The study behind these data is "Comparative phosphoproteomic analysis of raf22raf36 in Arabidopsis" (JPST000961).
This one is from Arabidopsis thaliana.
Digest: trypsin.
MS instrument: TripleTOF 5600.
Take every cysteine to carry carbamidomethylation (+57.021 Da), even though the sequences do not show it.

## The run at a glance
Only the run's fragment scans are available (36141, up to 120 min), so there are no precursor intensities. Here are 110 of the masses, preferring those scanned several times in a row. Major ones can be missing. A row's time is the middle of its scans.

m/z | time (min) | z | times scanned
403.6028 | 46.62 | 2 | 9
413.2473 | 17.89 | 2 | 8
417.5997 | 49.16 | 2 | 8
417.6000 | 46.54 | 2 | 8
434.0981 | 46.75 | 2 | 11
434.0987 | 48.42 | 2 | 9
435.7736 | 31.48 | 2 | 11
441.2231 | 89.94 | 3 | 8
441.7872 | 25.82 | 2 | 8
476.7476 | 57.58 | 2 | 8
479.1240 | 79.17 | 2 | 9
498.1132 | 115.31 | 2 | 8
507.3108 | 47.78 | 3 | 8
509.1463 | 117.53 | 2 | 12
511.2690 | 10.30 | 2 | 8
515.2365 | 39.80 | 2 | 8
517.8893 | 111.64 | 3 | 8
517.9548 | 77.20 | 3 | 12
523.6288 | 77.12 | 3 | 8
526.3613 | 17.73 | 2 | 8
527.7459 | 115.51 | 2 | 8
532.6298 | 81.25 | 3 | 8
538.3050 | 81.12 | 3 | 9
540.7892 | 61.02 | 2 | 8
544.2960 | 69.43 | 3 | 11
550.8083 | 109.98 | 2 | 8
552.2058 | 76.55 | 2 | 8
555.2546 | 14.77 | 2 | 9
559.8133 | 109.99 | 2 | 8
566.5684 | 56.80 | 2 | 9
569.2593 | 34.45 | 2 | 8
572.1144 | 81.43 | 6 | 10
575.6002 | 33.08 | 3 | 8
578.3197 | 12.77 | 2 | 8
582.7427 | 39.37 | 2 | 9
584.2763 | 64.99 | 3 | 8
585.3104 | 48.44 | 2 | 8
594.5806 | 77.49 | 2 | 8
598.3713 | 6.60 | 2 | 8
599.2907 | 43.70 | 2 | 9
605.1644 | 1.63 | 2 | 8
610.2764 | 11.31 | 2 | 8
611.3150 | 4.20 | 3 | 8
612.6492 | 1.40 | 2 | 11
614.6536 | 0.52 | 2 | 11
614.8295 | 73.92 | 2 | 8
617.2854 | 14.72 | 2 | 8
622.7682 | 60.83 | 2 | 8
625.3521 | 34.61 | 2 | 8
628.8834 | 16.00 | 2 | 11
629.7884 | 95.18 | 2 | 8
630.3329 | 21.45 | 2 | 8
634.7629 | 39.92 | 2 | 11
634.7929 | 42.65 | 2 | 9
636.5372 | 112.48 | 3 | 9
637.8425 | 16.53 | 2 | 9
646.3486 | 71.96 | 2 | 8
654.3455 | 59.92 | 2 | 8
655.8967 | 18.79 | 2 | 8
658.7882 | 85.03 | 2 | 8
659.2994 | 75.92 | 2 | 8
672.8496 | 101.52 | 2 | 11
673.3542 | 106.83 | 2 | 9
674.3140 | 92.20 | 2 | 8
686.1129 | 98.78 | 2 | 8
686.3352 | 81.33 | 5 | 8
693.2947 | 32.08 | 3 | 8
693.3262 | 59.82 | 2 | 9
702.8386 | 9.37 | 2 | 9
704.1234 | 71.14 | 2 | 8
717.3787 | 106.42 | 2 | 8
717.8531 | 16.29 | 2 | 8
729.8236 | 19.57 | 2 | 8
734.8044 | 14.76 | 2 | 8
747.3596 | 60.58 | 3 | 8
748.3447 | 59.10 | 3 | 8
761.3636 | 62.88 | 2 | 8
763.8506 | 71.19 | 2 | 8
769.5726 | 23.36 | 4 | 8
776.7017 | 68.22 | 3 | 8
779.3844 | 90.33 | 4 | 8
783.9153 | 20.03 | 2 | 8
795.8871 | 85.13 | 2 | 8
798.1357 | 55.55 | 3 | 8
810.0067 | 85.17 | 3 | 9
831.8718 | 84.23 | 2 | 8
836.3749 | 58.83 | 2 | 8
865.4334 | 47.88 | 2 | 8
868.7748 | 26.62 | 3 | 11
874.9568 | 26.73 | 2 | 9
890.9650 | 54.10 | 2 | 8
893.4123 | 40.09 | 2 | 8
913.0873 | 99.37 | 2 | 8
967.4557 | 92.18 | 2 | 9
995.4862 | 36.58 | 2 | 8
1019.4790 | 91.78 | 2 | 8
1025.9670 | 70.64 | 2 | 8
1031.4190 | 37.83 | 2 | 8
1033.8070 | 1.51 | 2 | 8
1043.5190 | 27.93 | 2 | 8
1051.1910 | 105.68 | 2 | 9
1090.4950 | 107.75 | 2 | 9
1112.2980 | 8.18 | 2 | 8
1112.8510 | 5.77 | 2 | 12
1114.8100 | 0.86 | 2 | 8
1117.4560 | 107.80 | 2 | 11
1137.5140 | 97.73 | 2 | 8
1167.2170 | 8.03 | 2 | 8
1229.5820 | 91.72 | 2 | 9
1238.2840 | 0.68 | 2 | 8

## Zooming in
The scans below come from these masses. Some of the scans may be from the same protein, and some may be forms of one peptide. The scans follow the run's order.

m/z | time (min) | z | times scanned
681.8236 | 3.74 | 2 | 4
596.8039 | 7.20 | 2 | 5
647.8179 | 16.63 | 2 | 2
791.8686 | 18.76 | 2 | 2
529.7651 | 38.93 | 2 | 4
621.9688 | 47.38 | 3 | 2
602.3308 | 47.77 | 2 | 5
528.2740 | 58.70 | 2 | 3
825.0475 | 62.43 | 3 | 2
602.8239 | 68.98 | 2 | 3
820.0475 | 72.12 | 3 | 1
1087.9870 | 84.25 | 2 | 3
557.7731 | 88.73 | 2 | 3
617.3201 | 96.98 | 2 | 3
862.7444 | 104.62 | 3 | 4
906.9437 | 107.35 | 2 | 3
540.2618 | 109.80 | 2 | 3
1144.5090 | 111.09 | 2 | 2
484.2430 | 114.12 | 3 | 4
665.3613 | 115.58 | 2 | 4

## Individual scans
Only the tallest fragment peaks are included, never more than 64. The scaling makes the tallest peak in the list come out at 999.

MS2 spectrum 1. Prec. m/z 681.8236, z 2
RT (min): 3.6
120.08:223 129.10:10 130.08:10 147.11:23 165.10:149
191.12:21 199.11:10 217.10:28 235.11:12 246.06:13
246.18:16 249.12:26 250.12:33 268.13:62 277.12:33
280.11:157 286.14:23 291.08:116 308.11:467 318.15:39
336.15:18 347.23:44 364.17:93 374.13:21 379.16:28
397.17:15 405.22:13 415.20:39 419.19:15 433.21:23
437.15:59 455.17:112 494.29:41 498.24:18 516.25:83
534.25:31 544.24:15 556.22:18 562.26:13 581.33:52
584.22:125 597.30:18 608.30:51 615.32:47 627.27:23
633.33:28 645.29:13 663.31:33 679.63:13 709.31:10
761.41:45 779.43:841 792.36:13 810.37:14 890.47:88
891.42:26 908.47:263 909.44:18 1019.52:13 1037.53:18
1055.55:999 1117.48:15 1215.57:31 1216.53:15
ID: FCFEPTSFTVK
Conf.: 0.99
Alternative assignments: none close
Source protein: Oxygen-evolving enhancer protein 1-1, chloroplastic (PSBO1, P23321) (or a close relative)
Assignments:
| m/z | ion |
|---|---|
| 1055.55 | y9+ |
| 779.43 | y7+ |
| 308.11 | b2+ |
| 908.47 | y8+ |
| 120.08 | F immonium |
| 280.11 | a2+ |
| 584.22 | b4+ |
| 455.17 | b3+ |
| 890.47 | y8-H2O+ |
| 268.13 | internal PTS-H2O |
| 437.15 | internal CFE |
| 581.33 | y5+ |
| 608.30 | y10++ |
| 761.41 | y7-H2O+ |
| 347.23 | y3+ |
| 494.29 | y4+ |
| 318.15 | internal TSF-H2O |
| 277.12 | internal FE |
| 1215.57 | y10+ |
| 534.25 | internal PTSFT |
| 633.33 | internal PTSFTV |
| 249.12 | internal FT |
| 433.21 | internal PTSF |
| 147.11 | y1+ |
| 286.14 | internal PTS |
| 556.22 | a4+ |
| 336.15 | internal TSF |
| 1037.53 | y9-H2O+ |
| 246.18 | y2+ |
| 1117.48 | b9+ |
| 1216.53 | b10+ |
| 129.10 | y1-H2O+ |
| 199.11 | internal PT |

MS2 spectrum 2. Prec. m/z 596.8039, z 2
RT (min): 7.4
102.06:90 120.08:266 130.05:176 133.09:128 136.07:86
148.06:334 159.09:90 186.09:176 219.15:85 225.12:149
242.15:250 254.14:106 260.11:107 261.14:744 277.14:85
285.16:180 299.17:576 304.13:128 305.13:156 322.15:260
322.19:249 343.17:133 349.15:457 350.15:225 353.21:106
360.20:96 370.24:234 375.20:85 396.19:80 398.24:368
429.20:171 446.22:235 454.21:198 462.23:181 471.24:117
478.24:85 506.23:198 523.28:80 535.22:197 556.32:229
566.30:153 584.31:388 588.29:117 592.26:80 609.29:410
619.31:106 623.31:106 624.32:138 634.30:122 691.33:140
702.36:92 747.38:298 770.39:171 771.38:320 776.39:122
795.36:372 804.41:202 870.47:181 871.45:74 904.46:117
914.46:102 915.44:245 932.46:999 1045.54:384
ID: IQGVWYGQLE
Conf.: 0.50
Alternative assignments: IQGVWYGQIE (0.50)
Source protein: Oxygen-evolving enhancer protein 1-1, chloroplastic (PSBO1, P23321) (or a close relative)
Assignments (first sequence):
| m/z | ion |
|---|---|
| 932.46 | b8+ |
| 261.14 | y2+ |
| 299.17 | b3+ |
| 349.15 | internal YGQ |
| 609.29 | y5+ |
| 584.31 | b5+ |
| 1045.54 | b9+ |
| 795.36 | y6+ |
| 398.24 | b4+ |
| 148.06 | y1+ |
| 747.38 | b6+ |
| 322.15 | internal WY-CO |
| 242.15 | b2+ |
| 915.44 | b8-NH3+ |
| 446.22 | y4+ |
| 370.24 | a4+ |
| 556.32 | a5+ |
| 350.15 | internal WY |
| 804.41 | b7+ |
| 506.23 | internal GVWY |
| 462.23 | internal YGQL |
| 429.20 | y4-NH3+ |
| 566.30 | b5-H2O+ |
| 225.12 | b2-NH3+ |
| 343.17 | internal GVW |
| 588.29 | precursor-NH3++ |
| 904.46 | a8+ |
| 914.46 | b8-H2O+ |
| 102.06 | E immonium |
| 592.26 | y5-NH3+ |

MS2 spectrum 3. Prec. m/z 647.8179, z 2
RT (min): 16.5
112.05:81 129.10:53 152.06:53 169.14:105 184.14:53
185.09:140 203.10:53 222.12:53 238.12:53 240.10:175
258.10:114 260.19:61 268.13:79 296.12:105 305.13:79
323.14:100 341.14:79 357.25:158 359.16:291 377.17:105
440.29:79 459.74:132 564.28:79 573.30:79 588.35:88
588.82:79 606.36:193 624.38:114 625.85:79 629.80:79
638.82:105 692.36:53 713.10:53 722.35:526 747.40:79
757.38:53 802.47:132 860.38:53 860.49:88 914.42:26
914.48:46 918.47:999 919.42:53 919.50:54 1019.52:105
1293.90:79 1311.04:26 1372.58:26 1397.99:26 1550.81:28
ID: SSTTPVPST[Phospho]PLK
Conf.: 0.95
Alternative assignments: none close
Source protein: Jacalin-related lectin 34 (JAL34, O04310)
Assignments:
| m/z | ion |
|---|---|
| 918.47 | y8+ |
| 722.35 | y6+ |
| 359.16 | b4-H2O+ |
| 357.25 | y3+ |
| 185.09 | internal PS |
| 459.74 | y8++ |
| 624.38 | y6-H3PO4+ |
| 377.17 | b4+ |
| 638.82 | precursor-H2O++ |
| 1019.52 | y9+ |
| 440.29 | y4-H3PO4+ |
| 260.19 | y2+ |
| 129.10 | y1-H2O+ |
| 757.38 | b8+ |

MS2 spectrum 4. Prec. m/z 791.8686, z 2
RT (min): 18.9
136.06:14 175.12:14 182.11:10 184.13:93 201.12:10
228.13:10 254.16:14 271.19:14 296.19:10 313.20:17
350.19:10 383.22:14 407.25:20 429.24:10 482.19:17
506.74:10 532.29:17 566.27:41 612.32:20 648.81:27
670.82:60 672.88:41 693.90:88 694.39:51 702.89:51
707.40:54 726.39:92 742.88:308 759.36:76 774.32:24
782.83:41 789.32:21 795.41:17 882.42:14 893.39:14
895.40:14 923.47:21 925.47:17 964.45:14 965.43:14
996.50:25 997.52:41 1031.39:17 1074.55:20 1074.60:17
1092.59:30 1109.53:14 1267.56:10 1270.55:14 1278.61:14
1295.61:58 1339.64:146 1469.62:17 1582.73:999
ID: RRPS[Phospho]LS[Phospho]PPPPYR
Conf.: 0.90
Alternative assignments: none close
Source protein: Serrate RNA effector molecule (SE, Q9ZVD0)
Assignments:
| m/z | ion |
|---|---|
| 1582.73 | precursor+ |
| 742.88 | precursor-H3PO4++ |
| 726.39 | y6+ |
| 759.36 | b6-H3PO4+ |
| 612.32 | y5-NH3+ |
| 313.20 | b2+ |
| 532.29 | y4+ |
| 795.41 | y7-H3PO4+ |
| 175.12 | y1+ |
| 893.39 | y7+ |
| 1270.55 | y10+ |

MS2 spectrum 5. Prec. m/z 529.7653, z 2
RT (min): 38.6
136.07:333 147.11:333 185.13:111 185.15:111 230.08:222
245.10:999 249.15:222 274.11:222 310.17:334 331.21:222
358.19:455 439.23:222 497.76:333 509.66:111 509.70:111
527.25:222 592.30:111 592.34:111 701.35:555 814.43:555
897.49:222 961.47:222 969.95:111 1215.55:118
ID: PM[Oxidation]IYVEYK
Conf.: 0.98
Alternative assignments: none close
Source protein: Heat shock 70 kDa protein 1 (HSP70-1, P22953)
Assignments:
| m/z | ion |
|---|---|
| 245.10 | b2+ |
| 701.35 | y5+ |
| 814.43 | y6+ |
| 310.17 | y2+ |
| 136.07 | Y immonium |
| 147.11 | y1+ |
| 961.47 | y7+ |

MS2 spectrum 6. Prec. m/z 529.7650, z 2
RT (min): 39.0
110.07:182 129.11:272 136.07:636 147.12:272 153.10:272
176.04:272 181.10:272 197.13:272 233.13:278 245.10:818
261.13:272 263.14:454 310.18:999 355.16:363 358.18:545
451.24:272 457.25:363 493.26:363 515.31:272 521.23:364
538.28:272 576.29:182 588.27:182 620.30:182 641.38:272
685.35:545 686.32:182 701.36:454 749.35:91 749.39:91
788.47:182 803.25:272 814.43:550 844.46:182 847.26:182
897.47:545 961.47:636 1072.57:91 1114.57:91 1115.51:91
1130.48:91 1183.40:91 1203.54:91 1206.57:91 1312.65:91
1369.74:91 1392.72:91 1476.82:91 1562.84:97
Same precursor as scan 5 and at about the same time. Recurring here: that scan's b2+, y2+, y5+, y6+ and y7+.
ID: PM[Oxidation]IYVEYK
Conf.: 0.98
Alternative assignments: none close
Source protein: Heat shock 70 kDa protein 1 (HSP70-1, P22953)
Assignments:
| m/z | ion |
|---|---|
| 310.18 | y2+ |
| 245.10 | b2+ |
| 136.07 | Y immonium |
| 961.47 | y7+ |
| 814.43 | y6+ |
| 358.18 | b3+ |
| 685.35 | b6-CH4SO+ |
| 897.47 | y7-CH4SO+ |
| 701.36 | y5+ |
| 521.23 | b4+ |
| 261.13 | y4-NH3++ |
| 538.28 | y4+ |
| 620.30 | b5+ |
| 749.35 | b6+ |

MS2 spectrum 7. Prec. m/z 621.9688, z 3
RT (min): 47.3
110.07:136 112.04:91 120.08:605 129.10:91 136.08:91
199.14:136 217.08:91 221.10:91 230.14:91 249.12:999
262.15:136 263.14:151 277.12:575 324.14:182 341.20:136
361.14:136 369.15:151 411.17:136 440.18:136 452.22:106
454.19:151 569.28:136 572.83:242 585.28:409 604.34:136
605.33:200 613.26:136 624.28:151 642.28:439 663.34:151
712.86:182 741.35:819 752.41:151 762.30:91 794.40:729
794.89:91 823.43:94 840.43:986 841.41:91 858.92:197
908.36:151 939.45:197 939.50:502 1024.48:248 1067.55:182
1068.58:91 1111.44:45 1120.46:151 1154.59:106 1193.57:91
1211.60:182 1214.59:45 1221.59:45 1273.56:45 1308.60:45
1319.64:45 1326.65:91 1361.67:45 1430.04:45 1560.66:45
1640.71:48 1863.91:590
ID: FEYVNGSQVVVGDEHGK
Conf.: 0.99
Alternative assignments: none close
Source protein: Thiohydroximate-O-sulfate sulfur/sulfate-lyase (nitrile-forming) NSP1 (NSP1, Q9SDM9) (or a close relative)
Assignments:
| m/z | ion |
|---|---|
| 249.12 | a2+ |
| 840.43 | y8+ |
| 741.35 | y7+ |
| 794.40 | y15++ |
| 120.08 | F immonium |
| 277.12 | b2+ |
| 939.50 | y9+ |
| 642.28 | y6+ |
| 1024.48 | b9+ |
| 858.92 | y16++ |
| 712.86 | y14++ |
| 1067.55 | y10+ |
| 1211.60 | y12+ |
| 624.28 | y6-H2O+ |
| 663.34 | y13++ |
| 110.07 | H immonium |
| 341.20 | y3+ |
| 440.18 | b3+ |
| 569.28 | y11-NH3++ |
| 452.22 | y4-H2O+ |
| 1154.59 | y11+ |
| 136.08 | Y immonium |
| 1193.57 | y12-H2O+ |
| 1308.60 | y13-NH3+ |

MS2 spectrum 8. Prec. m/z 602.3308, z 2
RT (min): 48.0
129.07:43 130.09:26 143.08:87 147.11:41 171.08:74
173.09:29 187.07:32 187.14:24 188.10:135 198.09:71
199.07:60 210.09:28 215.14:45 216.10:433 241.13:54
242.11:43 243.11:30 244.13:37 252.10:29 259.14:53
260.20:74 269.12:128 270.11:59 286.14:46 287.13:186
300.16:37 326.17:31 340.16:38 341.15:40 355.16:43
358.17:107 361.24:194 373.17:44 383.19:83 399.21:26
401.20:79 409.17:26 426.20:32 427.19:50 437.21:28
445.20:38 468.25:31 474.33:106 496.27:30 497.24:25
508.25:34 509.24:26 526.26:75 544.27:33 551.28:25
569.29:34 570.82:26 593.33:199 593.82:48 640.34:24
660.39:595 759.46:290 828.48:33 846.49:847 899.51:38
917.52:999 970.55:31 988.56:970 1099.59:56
ID: NTAASVGEITLK
Conf.: 0.99
Alternative assignments: none close
Source protein: Oxygen-evolving enhancer protein 1-1, chloroplastic (PSBO1, P23321) (or a close relative)
Assignments:
| m/z | ion |
|---|---|
| 917.52 | y9+ |
| 988.56 | y10+ |
| 846.49 | y8+ |
| 660.39 | y6+ |
| 216.10 | b2+ |
| 759.46 | y7+ |
| 593.33 | precursor-H2O++ |
| 361.24 | y3+ |
| 287.13 | b3+ |
| 188.10 | a2+ |
| 269.12 | b3-H2O+ |
| 358.17 | b4+ |
| 474.33 | y4+ |
| 143.08 | internal AA |
| 401.20 | internal GEIT |
| 526.26 | b6-H2O+ |
| 260.20 | y2+ |
| 198.09 | b2-H2O+ |
| 199.07 | b2-NH3+ |
| 270.11 | b3-NH3+ |
| 259.14 | a3+ |
| 427.19 | b5-H2O+ |
| 593.82 | precursor-NH3++ |
| 286.14 | internal VGE |
| 215.14 | internal IT |
| 147.11 | y1+ |
| 341.15 | b4-NH3+ |
| 340.16 | b4-H2O+ |
| 899.51 | y9-H2O+ |
| 445.20 | b5+ |
| 300.16 | internal GEI |
| 244.13 | internal TAA |
| 544.27 | b6+ |
| 828.48 | y8-H2O+ |
| 187.07 | internal GE |
| 970.55 | y10-H2O+ |
| 173.09 | internal TA |
| 130.09 | y1-NH3+ |
| 187.14 | internal IT-CO |

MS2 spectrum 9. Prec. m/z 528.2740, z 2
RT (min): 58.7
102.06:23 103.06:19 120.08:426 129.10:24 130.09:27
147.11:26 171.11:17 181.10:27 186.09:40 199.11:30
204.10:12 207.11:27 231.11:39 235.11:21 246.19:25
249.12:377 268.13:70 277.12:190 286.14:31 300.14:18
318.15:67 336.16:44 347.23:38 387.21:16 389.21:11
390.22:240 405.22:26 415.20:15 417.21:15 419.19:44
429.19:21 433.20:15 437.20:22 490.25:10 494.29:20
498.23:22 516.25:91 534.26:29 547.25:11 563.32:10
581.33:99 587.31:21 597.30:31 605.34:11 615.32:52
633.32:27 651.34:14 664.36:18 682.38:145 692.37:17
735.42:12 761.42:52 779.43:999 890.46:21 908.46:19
Relative to scan 1, the neutral mass is about 307.10 Da lighter. Shared peaks include that scan's y1+, y3+, y4+, y5+, y7+ and y8+. Shifted by that mass: scan 1's b4+ to 277.12 (b2+ here).
ID: FEPTSFTVK
Conf.: 0.99
Alternative assignments: none close
Source protein: Oxygen-evolving enhancer protein 1-1, chloroplastic (PSBO1, P23321) (or a close relative)
Assignments:
| m/z | ion |
|---|---|
| 779.43 | y7+ |
| 120.08 | F immonium |
| 249.12 | a2+ |
| 390.22 | y7++ |
| 277.12 | b2+ |
| 682.38 | y6+ |
| 581.33 | y5+ |
| 268.13 | internal PTS-H2O |
| 318.15 | internal TSF-H2O |
| 761.42 | y7-H2O+ |
| 336.16 | internal TSF |
| 347.23 | y3+ |
| 286.14 | internal PTS |
| 199.11 | internal PT |
| 534.26 | internal PTSFT |
| 633.32 | internal PTSFTV |
| 130.09 | y1-NH3+ |
| 181.10 | internal PT-H2O |
| 147.11 | y1+ |
| 129.10 | y1-H2O+ |
| 890.46 | y8-H2O+ |
| 494.29 | y4+ |
| 908.46 | y8+ |
| 664.36 | y6-H2O+ |
| 171.11 | internal PT-CO |
| 563.32 | y5-H2O+ |

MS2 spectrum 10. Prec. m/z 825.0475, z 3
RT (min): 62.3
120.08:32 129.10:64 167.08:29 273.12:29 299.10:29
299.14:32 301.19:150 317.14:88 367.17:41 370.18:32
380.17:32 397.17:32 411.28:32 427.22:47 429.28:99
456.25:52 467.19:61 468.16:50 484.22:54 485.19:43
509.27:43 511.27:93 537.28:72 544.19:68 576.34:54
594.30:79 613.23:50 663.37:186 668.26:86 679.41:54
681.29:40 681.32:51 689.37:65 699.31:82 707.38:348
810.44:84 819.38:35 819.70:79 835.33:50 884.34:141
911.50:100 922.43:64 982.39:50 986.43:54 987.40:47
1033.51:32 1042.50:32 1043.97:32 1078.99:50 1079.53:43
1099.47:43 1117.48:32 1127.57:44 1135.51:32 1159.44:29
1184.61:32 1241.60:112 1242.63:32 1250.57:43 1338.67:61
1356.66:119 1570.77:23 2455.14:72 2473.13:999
ID: GTGTANQCP[Oxidation]TIDGGSETFSFKPGK
Conf.: 0.90
Alternative assignments: none close
Source protein: Oxygen-evolving enhancer protein 1-1, chloroplastic (PSBO1, P23321)
Assignments:
| m/z | ion |
|---|---|
| 2473.13 | precursor+ |
| 663.37 | y6+ |
| 301.19 | y3+ |
| 1356.66 | y13+ |
| 1241.60 | y12+ |
| 911.50 | y8+ |
| 429.28 | y4+ |
| 317.14 | b4+ |
| 810.44 | y7+ |
| 129.10 | y1-H2O+ |
| 922.43 | y17++ |
| 576.34 | y5+ |
| 484.22 | b6-H2O+ |
| 456.25 | y8++ |
| 1078.99 | y20++ |
| 987.40 | b10-NH3+ |
| 1127.57 | y10+ |
| 485.19 | b6-NH3+ |
| 1099.47 | b11-H2O+ |
| 819.38 | precursor-NH3+++ |
| 120.08 | F immonium |
| 299.14 | b4-H2O+ |
| 370.18 | b5-H2O+ |
| 1117.48 | b11+ |
| 1135.51 | b22++ |
| 1184.61 | y11+ |
| 1570.77 | y15+ |

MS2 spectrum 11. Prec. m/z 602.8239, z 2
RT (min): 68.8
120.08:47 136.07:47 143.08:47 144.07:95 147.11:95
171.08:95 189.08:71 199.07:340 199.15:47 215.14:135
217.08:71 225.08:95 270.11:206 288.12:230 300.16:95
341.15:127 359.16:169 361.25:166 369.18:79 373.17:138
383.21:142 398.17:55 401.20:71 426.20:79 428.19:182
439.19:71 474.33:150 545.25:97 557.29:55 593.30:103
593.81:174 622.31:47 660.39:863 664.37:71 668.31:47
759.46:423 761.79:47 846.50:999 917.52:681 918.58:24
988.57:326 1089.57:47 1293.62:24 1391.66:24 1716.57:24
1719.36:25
Compared with scan 8, this peptide measures about 0.99 Da heavier. Recurring here: that scan's y1+, y3+, y4+, y6+, y7+, y8+, y9+ and y10+. Moved by the same mass: scan 8's b2+ to 217.08, b3+ to 288.12, b4+ to 359.16, b6+ to 545.25.
ID: N[Deamidated]TAASVGEITLK
Conf.: 0.98
Alternative assignments: none close
Source protein: Oxygen-evolving enhancer protein 1-1, chloroplastic (PSBO1, P23321) (or a close relative)
Assignments:
| m/z | ion |
|---|---|
| 846.50 | y8+ |
| 660.39 | y6+ |
| 917.52 | y9+ |
| 759.46 | y7+ |
| 199.07 | b2-H2O+ |
| 988.57 | y10+ |
| 288.12 | b3+ |
| 270.11 | b3-H2O+ |
| 593.81 | precursor-H2O++ |
| 359.16 | b4+ |
| 361.25 | y3+ |
| 474.33 | y4+ |
| 545.25 | b6+ |
| 147.11 | y1+ |
| 189.08 | a2+ |
| 217.08 | b2+ |
| 401.20 | internal GEIT |

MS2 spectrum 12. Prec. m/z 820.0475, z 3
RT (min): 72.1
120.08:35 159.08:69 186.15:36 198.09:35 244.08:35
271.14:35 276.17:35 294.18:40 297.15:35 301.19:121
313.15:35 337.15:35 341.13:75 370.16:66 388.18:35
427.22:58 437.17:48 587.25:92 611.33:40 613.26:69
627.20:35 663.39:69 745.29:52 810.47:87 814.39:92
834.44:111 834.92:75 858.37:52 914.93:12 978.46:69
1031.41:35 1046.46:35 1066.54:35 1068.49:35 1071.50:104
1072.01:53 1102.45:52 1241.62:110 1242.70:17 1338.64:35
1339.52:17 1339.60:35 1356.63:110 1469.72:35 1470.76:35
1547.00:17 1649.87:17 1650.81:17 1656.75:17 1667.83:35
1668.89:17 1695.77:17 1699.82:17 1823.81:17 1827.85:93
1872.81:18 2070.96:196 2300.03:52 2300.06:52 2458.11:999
Relative to scan 10, the neutral mass is about 15.00 Da lighter. The peaks in common include scan 10's y3+, y6+, y12+ and y13+. Shifted by that mass, divided by the ion's charge: scan 10's y20++ to 1071.50.
ID: GTGTAN[Deamidated]QCPTIDGGSETFSFKPGK
Conf.: 0.80
Alternative assignments: GTGTANQCPTIDGGSETFSFKPGK isolated at M+1 (0.05)
Source protein: Oxygen-evolving enhancer protein 1-1, chloroplastic (PSBO1, P23321)
Assignments (first sequence):
| m/z | ion |
|---|---|
| 2458.11 | precursor+ |
| 2070.96 | y19+ |
| 301.19 | y3+ |
| 1241.62 | y12+ |
| 1356.63 | y13+ |
| 1071.50 | y20++ |
| 1827.85 | y17+ |
| 810.47 | y7+ |
| 978.46 | y18++ |
| 159.08 | b2+ |
| 613.26 | b7-H2O+ |
| 663.39 | y6+ |
| 427.22 | internal PTID |
| 2300.06 | y22+ |
| 388.18 | b5+ |
| 1338.64 | y13-H2O+ |
| 1339.60 | y13-NH3+ |
| 1469.72 | y14+ |
| 1667.83 | y16+ |
| 1650.81 | y16-NH3+ |

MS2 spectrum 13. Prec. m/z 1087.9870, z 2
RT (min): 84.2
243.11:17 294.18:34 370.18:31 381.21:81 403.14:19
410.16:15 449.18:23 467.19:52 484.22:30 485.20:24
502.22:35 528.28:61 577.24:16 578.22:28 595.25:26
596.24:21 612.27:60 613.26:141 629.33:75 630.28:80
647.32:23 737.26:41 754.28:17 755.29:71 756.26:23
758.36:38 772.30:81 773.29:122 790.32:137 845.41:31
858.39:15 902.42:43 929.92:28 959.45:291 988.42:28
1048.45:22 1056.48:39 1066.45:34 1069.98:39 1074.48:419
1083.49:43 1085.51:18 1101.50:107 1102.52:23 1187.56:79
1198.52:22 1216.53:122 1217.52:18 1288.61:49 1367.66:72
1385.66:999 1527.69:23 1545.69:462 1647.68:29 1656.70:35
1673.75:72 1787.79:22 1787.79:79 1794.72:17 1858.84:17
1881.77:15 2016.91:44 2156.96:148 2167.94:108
ID: GTGTANQCPTIDGGSETFSFK
Conf.: 0.99
Alternative assignments: none close
Source protein: Oxygen-evolving enhancer protein 1-1, chloroplastic (PSBO1, P23321) (or a close relative)
Assignments:
| m/z | ion |
|---|---|
| 1385.66 | y13+ |
| 1545.69 | y14+ |
| 1074.48 | y10+ |
| 959.45 | y9+ |
| 613.26 | b7-NH3+ |
| 790.32 | b8+ |
| 773.29 | b8-NH3+ |
| 1216.53 | b12+ |
| 1101.50 | b11+ |
| 381.21 | y3+ |
| 772.30 | b8-H2O+ |
| 630.28 | b7+ |
| 1787.79 | y16+ |
| 1187.56 | y11+ |
| 629.33 | y5+ |
| 1367.66 | y13-H2O+ |
| 1673.75 | y15+ |
| 528.28 | y4+ |
| 612.27 | b7-H2O+ |
| 1288.61 | y12+ |
| 2016.91 | y19+ |
| 902.42 | y8+ |
| 1083.49 | b11-H2O+ |
| 1056.48 | y10-H2O+ |
| 758.36 | y6+ |
| 1656.70 | y15-NH3+ |
| 502.22 | b6+ |
| 294.18 | y2+ |
| 845.41 | y7+ |
| 484.22 | b6-H2O+ |
| 1647.68 | b17+ |
| 988.42 | b10+ |
| 929.92 | y17++ |
| 485.20 | b6-NH3+ |
| 1527.69 | y14-H2O+ |
| 1198.52 | b12-H2O+ |
| 243.11 | internal NQ |
| 1858.84 | y17+ |
| 1881.77 | b19+ |

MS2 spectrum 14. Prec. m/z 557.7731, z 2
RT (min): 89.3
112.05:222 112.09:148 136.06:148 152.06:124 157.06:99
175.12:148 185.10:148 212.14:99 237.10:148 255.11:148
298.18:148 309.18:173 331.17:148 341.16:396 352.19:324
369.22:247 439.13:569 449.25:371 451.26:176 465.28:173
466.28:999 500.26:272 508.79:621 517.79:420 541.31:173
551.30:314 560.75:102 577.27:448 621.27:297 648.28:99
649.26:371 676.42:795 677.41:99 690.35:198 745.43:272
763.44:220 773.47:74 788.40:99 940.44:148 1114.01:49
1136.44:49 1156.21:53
ID: DRS[Phospho]PLPPPR
Conf.: 0.99
Alternative assignments: none close
Source protein: Serrate RNA effector molecule (SE, Q9ZVD0)
Assignments:
| m/z | ion |
|---|---|
| 466.28 | y4+ |
| 676.42 | y6+ |
| 508.79 | precursor-H3PO4++ |
| 439.13 | b3+ |
| 341.16 | b3-H3PO4+ |
| 649.26 | b5+ |
| 449.25 | y4-NH3+ |
| 352.19 | y3-NH3+ |
| 551.30 | b5-H3PO4+ |
| 500.26 | y8++ |
| 745.43 | y7-H3PO4+ |
| 369.22 | y3+ |
| 451.26 | y8-H3PO4++ |
| 175.12 | y1+ |
| 255.11 | b2-NH3+ |
| 940.44 | b8+ |

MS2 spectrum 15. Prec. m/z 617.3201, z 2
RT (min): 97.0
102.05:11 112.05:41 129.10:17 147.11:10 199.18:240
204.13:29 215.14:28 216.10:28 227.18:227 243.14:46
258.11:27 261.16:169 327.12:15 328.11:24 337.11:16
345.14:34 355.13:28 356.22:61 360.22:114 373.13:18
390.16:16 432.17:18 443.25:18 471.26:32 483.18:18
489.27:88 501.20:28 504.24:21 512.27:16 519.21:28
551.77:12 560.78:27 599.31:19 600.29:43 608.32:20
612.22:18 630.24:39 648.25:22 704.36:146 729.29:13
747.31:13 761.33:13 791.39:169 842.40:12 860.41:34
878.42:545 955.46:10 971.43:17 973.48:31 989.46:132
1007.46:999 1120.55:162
ID: LLEICLGQCK
Conf.: 0.40
Alternative assignments: none close
Assignments:
| m/z | ion |
|---|---|
| 1007.46 | y8+ |
| 878.42 | y7+ |
| 199.18 | a2+ |
| 227.18 | b2+ |
| 1120.55 | y9+ |
| 989.46 | y8-H2O+ |
| 356.22 | b3+ |
| 243.14 | internal LE |
| 215.14 | internal LE-CO |
| 560.78 | y9++ |
| 504.24 | y8++ |
| 129.10 | y1-H2O+ |
| 551.77 | y9-H2O++ |
| 102.05 | E immonium |
| 147.11 | y1+ |

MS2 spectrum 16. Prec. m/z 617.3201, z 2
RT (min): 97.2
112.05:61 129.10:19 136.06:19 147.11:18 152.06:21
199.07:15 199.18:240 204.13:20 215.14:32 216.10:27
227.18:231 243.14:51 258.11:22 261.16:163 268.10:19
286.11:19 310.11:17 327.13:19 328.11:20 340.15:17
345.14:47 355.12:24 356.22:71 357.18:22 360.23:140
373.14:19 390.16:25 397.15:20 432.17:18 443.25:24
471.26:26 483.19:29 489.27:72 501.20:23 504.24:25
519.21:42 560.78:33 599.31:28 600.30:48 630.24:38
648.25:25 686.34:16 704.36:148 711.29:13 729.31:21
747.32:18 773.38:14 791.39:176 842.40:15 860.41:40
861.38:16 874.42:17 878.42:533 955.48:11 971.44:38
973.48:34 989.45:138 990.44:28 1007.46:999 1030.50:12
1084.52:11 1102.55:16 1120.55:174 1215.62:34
ID: LLEICLGQCK
Conf.: 0.40
Alternative assignments: none close
Assignments:
| m/z | ion |
|---|---|
| 1007.46 | y8+ |
| 878.42 | y7+ |
| 199.18 | a2+ |
| 227.18 | b2+ |
| 1120.55 | y9+ |
| 989.45 | y8-H2O+ |
| 356.22 | b3+ |
| 243.14 | internal LE |
| 560.78 | y9++ |
| 215.14 | internal LE-CO |
| 990.44 | y8-NH3+ |
| 504.24 | y8++ |
| 129.10 | y1-H2O+ |
| 147.11 | y1+ |
| 1102.55 | y9-H2O+ |

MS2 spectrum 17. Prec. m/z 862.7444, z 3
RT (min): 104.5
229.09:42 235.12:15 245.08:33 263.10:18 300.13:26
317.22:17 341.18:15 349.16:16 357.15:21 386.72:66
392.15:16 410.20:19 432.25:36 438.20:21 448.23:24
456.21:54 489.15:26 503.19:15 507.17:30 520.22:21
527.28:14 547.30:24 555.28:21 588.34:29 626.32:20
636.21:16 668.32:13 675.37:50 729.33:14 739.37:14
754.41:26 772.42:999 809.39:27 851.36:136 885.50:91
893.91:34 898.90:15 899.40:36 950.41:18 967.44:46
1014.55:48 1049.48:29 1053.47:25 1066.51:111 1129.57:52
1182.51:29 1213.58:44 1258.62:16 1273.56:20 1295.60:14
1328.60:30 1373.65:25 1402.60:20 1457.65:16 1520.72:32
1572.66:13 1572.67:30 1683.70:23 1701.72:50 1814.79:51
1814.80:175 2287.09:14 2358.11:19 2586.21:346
ID: NNAGYPHNVVFDEDEIPSGVDVAK
Conf.: 0.99
Alternative assignments: none close
Source protein: Plastocyanin major isoform, chloroplastic (DRT112, P42699)
Assignments:
| m/z | ion |
|---|---|
| 772.42 | y8+ |
| 2586.21 | precursor+ |
| 1814.80 | b16+ |
| 851.36 | b15++ |
| 1066.51 | b10+ |
| 885.50 | y9+ |
| 386.72 | y8++ |
| 456.21 | internal PSGVD |
| 1129.57 | y11+ |
| 1701.72 | b15+ |
| 675.37 | y7+ |
| 1014.55 | y10+ |
| 967.44 | b9+ |
| 1213.58 | b11+ |
| 229.09 | b2+ |
| 432.25 | y4+ |
| 899.40 | b16-NH3++ |
| 245.08 | internal DE |
| 1520.72 | y14+ |
| 507.17 | internal FDED |
| 1572.67 | b14+ |
| 1328.60 | b12+ |
| 588.34 | y6+ |
| 1049.48 | b10-NH3+ |
| 754.41 | y8-H2O+ |
| 489.15 | internal DEDE |
| 300.13 | b3+ |
| 1373.65 | y13+ |
| 448.23 | internal PHNV |
| 547.30 | internal PHNVV |
| 1683.70 | b15-H2O+ |
| 357.15 | b4+ |
| 520.22 | b5+ |
| 555.28 | internal PSGVDV |
| 2358.11 | y22+ |
| 263.10 | internal FD |
| 950.41 | b9-NH3+ |
| 317.22 | y3+ |
| 349.16 | internal PHN |
| 392.15 | internal FDE |
| 1258.62 | y12+ |
| 1457.65 | b13+ |
| 341.18 | internal PSGV |
| 503.19 | b5-NH3+ |
| 235.12 | internal PH |
| 898.90 | b16-H2O++ |
| 729.33 | b13++ |
| 2287.09 | y21+ |

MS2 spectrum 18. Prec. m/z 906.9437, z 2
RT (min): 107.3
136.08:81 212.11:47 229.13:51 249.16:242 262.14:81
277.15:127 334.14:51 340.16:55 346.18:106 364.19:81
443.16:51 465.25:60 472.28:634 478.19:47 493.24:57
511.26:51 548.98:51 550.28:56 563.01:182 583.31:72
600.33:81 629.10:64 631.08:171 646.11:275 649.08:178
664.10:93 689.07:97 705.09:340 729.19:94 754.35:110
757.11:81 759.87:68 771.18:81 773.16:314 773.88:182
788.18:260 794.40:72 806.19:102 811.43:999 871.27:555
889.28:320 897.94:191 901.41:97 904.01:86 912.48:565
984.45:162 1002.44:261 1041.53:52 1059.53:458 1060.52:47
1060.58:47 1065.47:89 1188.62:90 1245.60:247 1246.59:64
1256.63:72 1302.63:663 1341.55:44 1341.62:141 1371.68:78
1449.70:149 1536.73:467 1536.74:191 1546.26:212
ID: IYSFGGEFTPNQPIDK
Conf.: 0.99
Alternative assignments: none close
Source protein: Thiohydroximate-O-sulfate sulfur/sulfate-lyase (nitrile-forming) NSP1 (NSP1, Q9SDM9) (or a close relative)
Assignments:
| m/z | ion |
|---|---|
| 811.43 | y7+ |
| 1302.63 | y12+ |
| 472.28 | y4+ |
| 912.48 | y8+ |
| 1536.73 | y14+ |
| 1059.53 | y9+ |
| 1002.44 | b9+ |
| 1245.60 | y11+ |
| 249.16 | a2+ |
| 897.94 | precursor-H2O++ |
| 984.45 | b9-H2O+ |
| 1449.70 | y13+ |
| 1341.62 | b12+ |
| 277.15 | b2+ |
| 754.35 | b7+ |
| 346.18 | b3-H2O+ |
| 901.41 | b8+ |
| 136.08 | Y immonium |
| 262.14 | y2+ |
| 364.19 | b3+ |
| 600.33 | y5+ |
| 583.31 | y5-NH3+ |
| 794.40 | y7-NH3+ |
| 759.87 | y14-H2O++ |
| 493.24 | b4-H2O+ |
| 340.16 | internal PNQ |
| 1041.53 | y9-H2O+ |
| 511.26 | b4+ |

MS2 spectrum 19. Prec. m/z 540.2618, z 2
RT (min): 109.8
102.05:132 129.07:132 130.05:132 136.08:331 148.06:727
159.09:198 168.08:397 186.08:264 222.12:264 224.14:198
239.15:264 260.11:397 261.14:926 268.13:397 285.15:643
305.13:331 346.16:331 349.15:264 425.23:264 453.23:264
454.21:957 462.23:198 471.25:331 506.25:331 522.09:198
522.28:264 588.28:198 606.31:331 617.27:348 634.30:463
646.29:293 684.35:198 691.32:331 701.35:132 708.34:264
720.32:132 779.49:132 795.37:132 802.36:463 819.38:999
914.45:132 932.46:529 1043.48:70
ID: QGVWYGQLE
Conf.: 0.85
Alternative assignments: QGVWYGQIE (0.15)
Source protein: Oxygen-evolving enhancer protein 1-1, chloroplastic (PSBO1, P23321) (or a close relative)
Assignments (first sequence):
| m/z | ion |
|---|---|
| 819.38 | b7+ |
| 454.21 | b4-NH3+ |
| 261.14 | y2+ |
| 148.06 | y1+ |
| 285.15 | b3+ |
| 932.46 | b8+ |
| 634.30 | b5+ |
| 802.36 | b7-NH3+ |
| 168.08 | b2-H2O+ |
| 268.13 | b3-NH3+ |
| 617.27 | b5-NH3+ |
| 691.32 | b6+ |
| 136.08 | Y immonium |
| 453.23 | b4-H2O+ |
| 159.09 | W immonium |
| 462.23 | internal YGQL |
| 130.05 | y1-H2O+ |
| 795.37 | y6+ |
| 914.45 | b8-H2O+ |

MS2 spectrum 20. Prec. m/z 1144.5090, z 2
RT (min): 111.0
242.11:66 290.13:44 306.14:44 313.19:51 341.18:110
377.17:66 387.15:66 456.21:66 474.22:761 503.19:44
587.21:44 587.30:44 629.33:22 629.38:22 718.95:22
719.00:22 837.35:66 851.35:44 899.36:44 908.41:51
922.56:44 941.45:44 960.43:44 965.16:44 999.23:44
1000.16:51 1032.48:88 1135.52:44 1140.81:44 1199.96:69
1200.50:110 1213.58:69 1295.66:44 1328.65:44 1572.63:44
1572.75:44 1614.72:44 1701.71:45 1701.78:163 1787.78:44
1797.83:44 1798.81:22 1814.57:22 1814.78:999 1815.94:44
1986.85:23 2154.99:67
Against scan 17, this peptide measures about 298.21 Da lighter. Shared peaks include that scan's b11+, b15+, b15++ and b16+. Shifted by that mass: scan 17's y6+ to 290.13 (y3+ here), y7+ to 377.17 (y4+ here), y8+ to 474.22 (y5+ here), y9+ to 587.30 (y6+ here), y12+ to 960.43 (y9+ here).
ID: NNAGYPHNVVFDEDEIPSGVD
Conf.: 0.90
Alternative assignments: none close
Source protein: Plastocyanin major isoform, chloroplastic (DRT112, P42699)
Assignments:
| m/z | ion |
|---|---|
| 1814.78 | b16+ |
| 474.22 | y5+ |
| 341.18 | internal PSGV |
| 1213.58 | b11+ |
| 2154.99 | b20+ |
| 242.11 | internal PSG |
| 377.17 | y4+ |
| 456.21 | y5-H2O+ |
| 313.19 | internal NVV |
| 1701.71 | b15+ |
| 290.13 | y3+ |
| 503.19 | b5-NH3+ |
| 587.30 | y6+ |
| 851.35 | b15++ |
| 960.43 | y9+ |
| 1135.52 | precursor-H2O++ |

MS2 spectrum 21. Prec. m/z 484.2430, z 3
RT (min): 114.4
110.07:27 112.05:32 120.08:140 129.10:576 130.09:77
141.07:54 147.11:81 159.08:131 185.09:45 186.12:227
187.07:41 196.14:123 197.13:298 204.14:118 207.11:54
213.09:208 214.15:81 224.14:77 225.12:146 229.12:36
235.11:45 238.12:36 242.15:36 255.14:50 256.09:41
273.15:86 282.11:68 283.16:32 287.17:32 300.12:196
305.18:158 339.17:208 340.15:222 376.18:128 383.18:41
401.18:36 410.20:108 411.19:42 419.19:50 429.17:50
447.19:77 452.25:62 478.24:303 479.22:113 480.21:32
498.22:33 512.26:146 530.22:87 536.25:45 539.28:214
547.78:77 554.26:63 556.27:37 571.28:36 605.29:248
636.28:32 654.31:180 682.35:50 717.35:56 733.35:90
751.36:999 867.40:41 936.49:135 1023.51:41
ID: QLDASGKPDSFTGK
Conf.: 0.99
Alternative assignments: none close
Source protein: Oxygen-evolving enhancer protein 1-1, chloroplastic (PSBO1, P23321)
Assignments:
| m/z | ion |
|---|---|
| 751.36 | y7+ |
| 129.10 | y1-H2O+ |
| 478.24 | precursor-H2O+++ |
| 605.29 | y12++ |
| 186.12 | y2-H2O+ |
| 340.15 | b3-NH3+ |
| 539.28 | y5+ |
| 213.09 | internal PD |
| 339.17 | b3-H2O+ |
| 300.12 | internal PDS |
| 654.31 | y6+ |
| 305.18 | y3+ |
| 225.12 | b2-NH3+ |
| 512.26 | y10++ |
| 120.08 | F immonium |
| 936.49 | y9+ |
| 159.08 | internal AS |
| 376.18 | y7++ |
| 204.14 | y2+ |
| 410.20 | b4-H2O+ |
| 733.35 | y7-H2O+ |
| 273.15 | internal SGK |
| 147.11 | y1+ |
| 214.15 | a2+ |
| 224.14 | b2-H2O+ |
| 130.09 | y1-NH3+ |
| 547.78 | y11++ |
| 447.19 | internal PDSF |
| 282.11 | internal PDS-H2O |
| 554.26 | b6-H2O+ |
| 452.25 | y4+ |
| 207.11 | internal SF-CO |
| 682.35 | b7-H2O+ |
| 255.14 | internal SGK-H2O |
| 235.11 | internal SF |
| 185.09 | internal PD-CO |
| 411.19 | b4-NH3+ |
| 1023.51 | y10+ |
| 187.07 | internal DA |
| 242.15 | b2+ |
| 498.22 | b5-NH3+ |

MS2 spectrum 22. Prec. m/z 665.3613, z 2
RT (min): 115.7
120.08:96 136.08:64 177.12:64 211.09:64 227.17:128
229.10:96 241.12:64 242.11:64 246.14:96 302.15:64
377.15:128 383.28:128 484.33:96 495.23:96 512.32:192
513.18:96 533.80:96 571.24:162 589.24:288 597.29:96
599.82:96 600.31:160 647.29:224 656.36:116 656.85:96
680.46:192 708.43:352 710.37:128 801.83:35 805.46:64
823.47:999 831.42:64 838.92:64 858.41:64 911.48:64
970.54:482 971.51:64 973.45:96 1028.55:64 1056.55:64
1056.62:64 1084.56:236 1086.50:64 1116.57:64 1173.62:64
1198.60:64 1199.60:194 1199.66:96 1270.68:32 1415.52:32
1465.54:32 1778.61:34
ID: LLREPVDFNNL
Conf.: 0.99
Alternative assignments: none close
Source protein: ATP synthase subunit O, mitochondrial (At5g13450, Q96251)
Assignments:
| m/z | ion |
|---|---|
| 823.47 | b7+ |
| 970.54 | b8+ |
| 708.43 | b6+ |
| 1084.56 | b9+ |
| 1199.60 | y10-NH3+ |
| 512.32 | b4+ |
| 600.31 | y10-NH3++ |
| 227.17 | b2+ |
| 377.15 | internal DFN |
| 383.28 | b3+ |
| 656.36 | precursor-H2O++ |
| 120.08 | F immonium |
| 246.14 | y2+ |
| 599.82 | b10++ |
| 656.85 | precursor-NH3++ |
| 805.46 | b7-H2O+ |
| 1086.50 | y9-NH3+ |
| 1198.60 | b10+ |

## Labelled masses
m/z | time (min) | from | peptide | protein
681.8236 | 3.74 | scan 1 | FCFEPTSFTVK | PSBO1 (or a close relative)
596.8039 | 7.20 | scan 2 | IQGVWYGQLE (I or L uncertain) | PSBO1 (or a close relative)
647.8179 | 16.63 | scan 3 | SSTTPVPST[Phospho]PLK | JAL34
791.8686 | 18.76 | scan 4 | RRPS[Phospho]LS[Phospho]PPPPYR | SE
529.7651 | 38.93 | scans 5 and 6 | PM[Oxidation]IYVEYK | HSP70-1
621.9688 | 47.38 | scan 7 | FEYVNGSQVVVGDEHGK | NSP1 (or a close relative)
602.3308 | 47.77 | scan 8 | NTAASVGEITLK | PSBO1 (or a close relative)
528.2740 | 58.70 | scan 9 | FEPTSFTVK | PSBO1 (or a close relative)
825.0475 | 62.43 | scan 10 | GTGTANQCP[Oxidation]TIDGGSETFSFKPGK | PSBO1
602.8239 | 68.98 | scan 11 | N[Deamidated]TAASVGEITLK | PSBO1 (or a close relative)
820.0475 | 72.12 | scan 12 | GTGTAN[Deamidated]QCPTIDGGSETFSFKPGK (uncertain) | PSBO1
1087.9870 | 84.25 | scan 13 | GTGTANQCPTIDGGSETFSFK | PSBO1 (or a close relative)
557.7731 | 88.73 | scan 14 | DRS[Phospho]PLPPPR | SE
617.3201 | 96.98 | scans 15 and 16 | LLEICLGQCK (only a guess) | -
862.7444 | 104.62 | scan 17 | NNAGYPHNVVFDEDEIPSGVDVAK | DRT112
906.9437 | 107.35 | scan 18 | IYSFGGEFTPNQPIDK | NSP1 (or a close relative)
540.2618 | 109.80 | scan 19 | QGVWYGQLE | PSBO1 (or a close relative)
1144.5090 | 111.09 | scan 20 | NNAGYPHNVVFDEDEIPSGVD | DRT112
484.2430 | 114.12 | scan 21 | QLDASGKPDSFTGK | PSBO1
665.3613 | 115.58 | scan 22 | LLREPVDFNNL | At5g13450

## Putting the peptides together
- Scans 1, 2, 8, 9, 10, 11, 12, 13, 19 and 21: 8 peptides of Oxygen-evolving enhancer protein 1-1, chloroplastic (PSBO1, P23321). These scans cover residues 107-130, 136-146, 217-230, 277-288 and 323-332 of its 332 residues. 6 of the peptides could also come from a close relative.
- Scans 4 and 14: 2 peptides of Serrate RNA effector molecule (SE, Q9ZVD0). These scans cover residues 74-82 and 87-98 of its 720 residues.
- Scans 7 and 18: 2 peptides of Thiohydroximate-O-sulfate sulfur/sulfate-lyase (nitrile-forming) NSP1 (NSP1, Q9SDM9). These scans cover residues 41-57 and 178-193 of its 470 residues. Each could also come from a close relative.
- Scans 17 and 20: 2 peptides of Plastocyanin major isoform, chloroplastic (DRT112, P42699). These scans cover residues 99-122 of its 167 residues.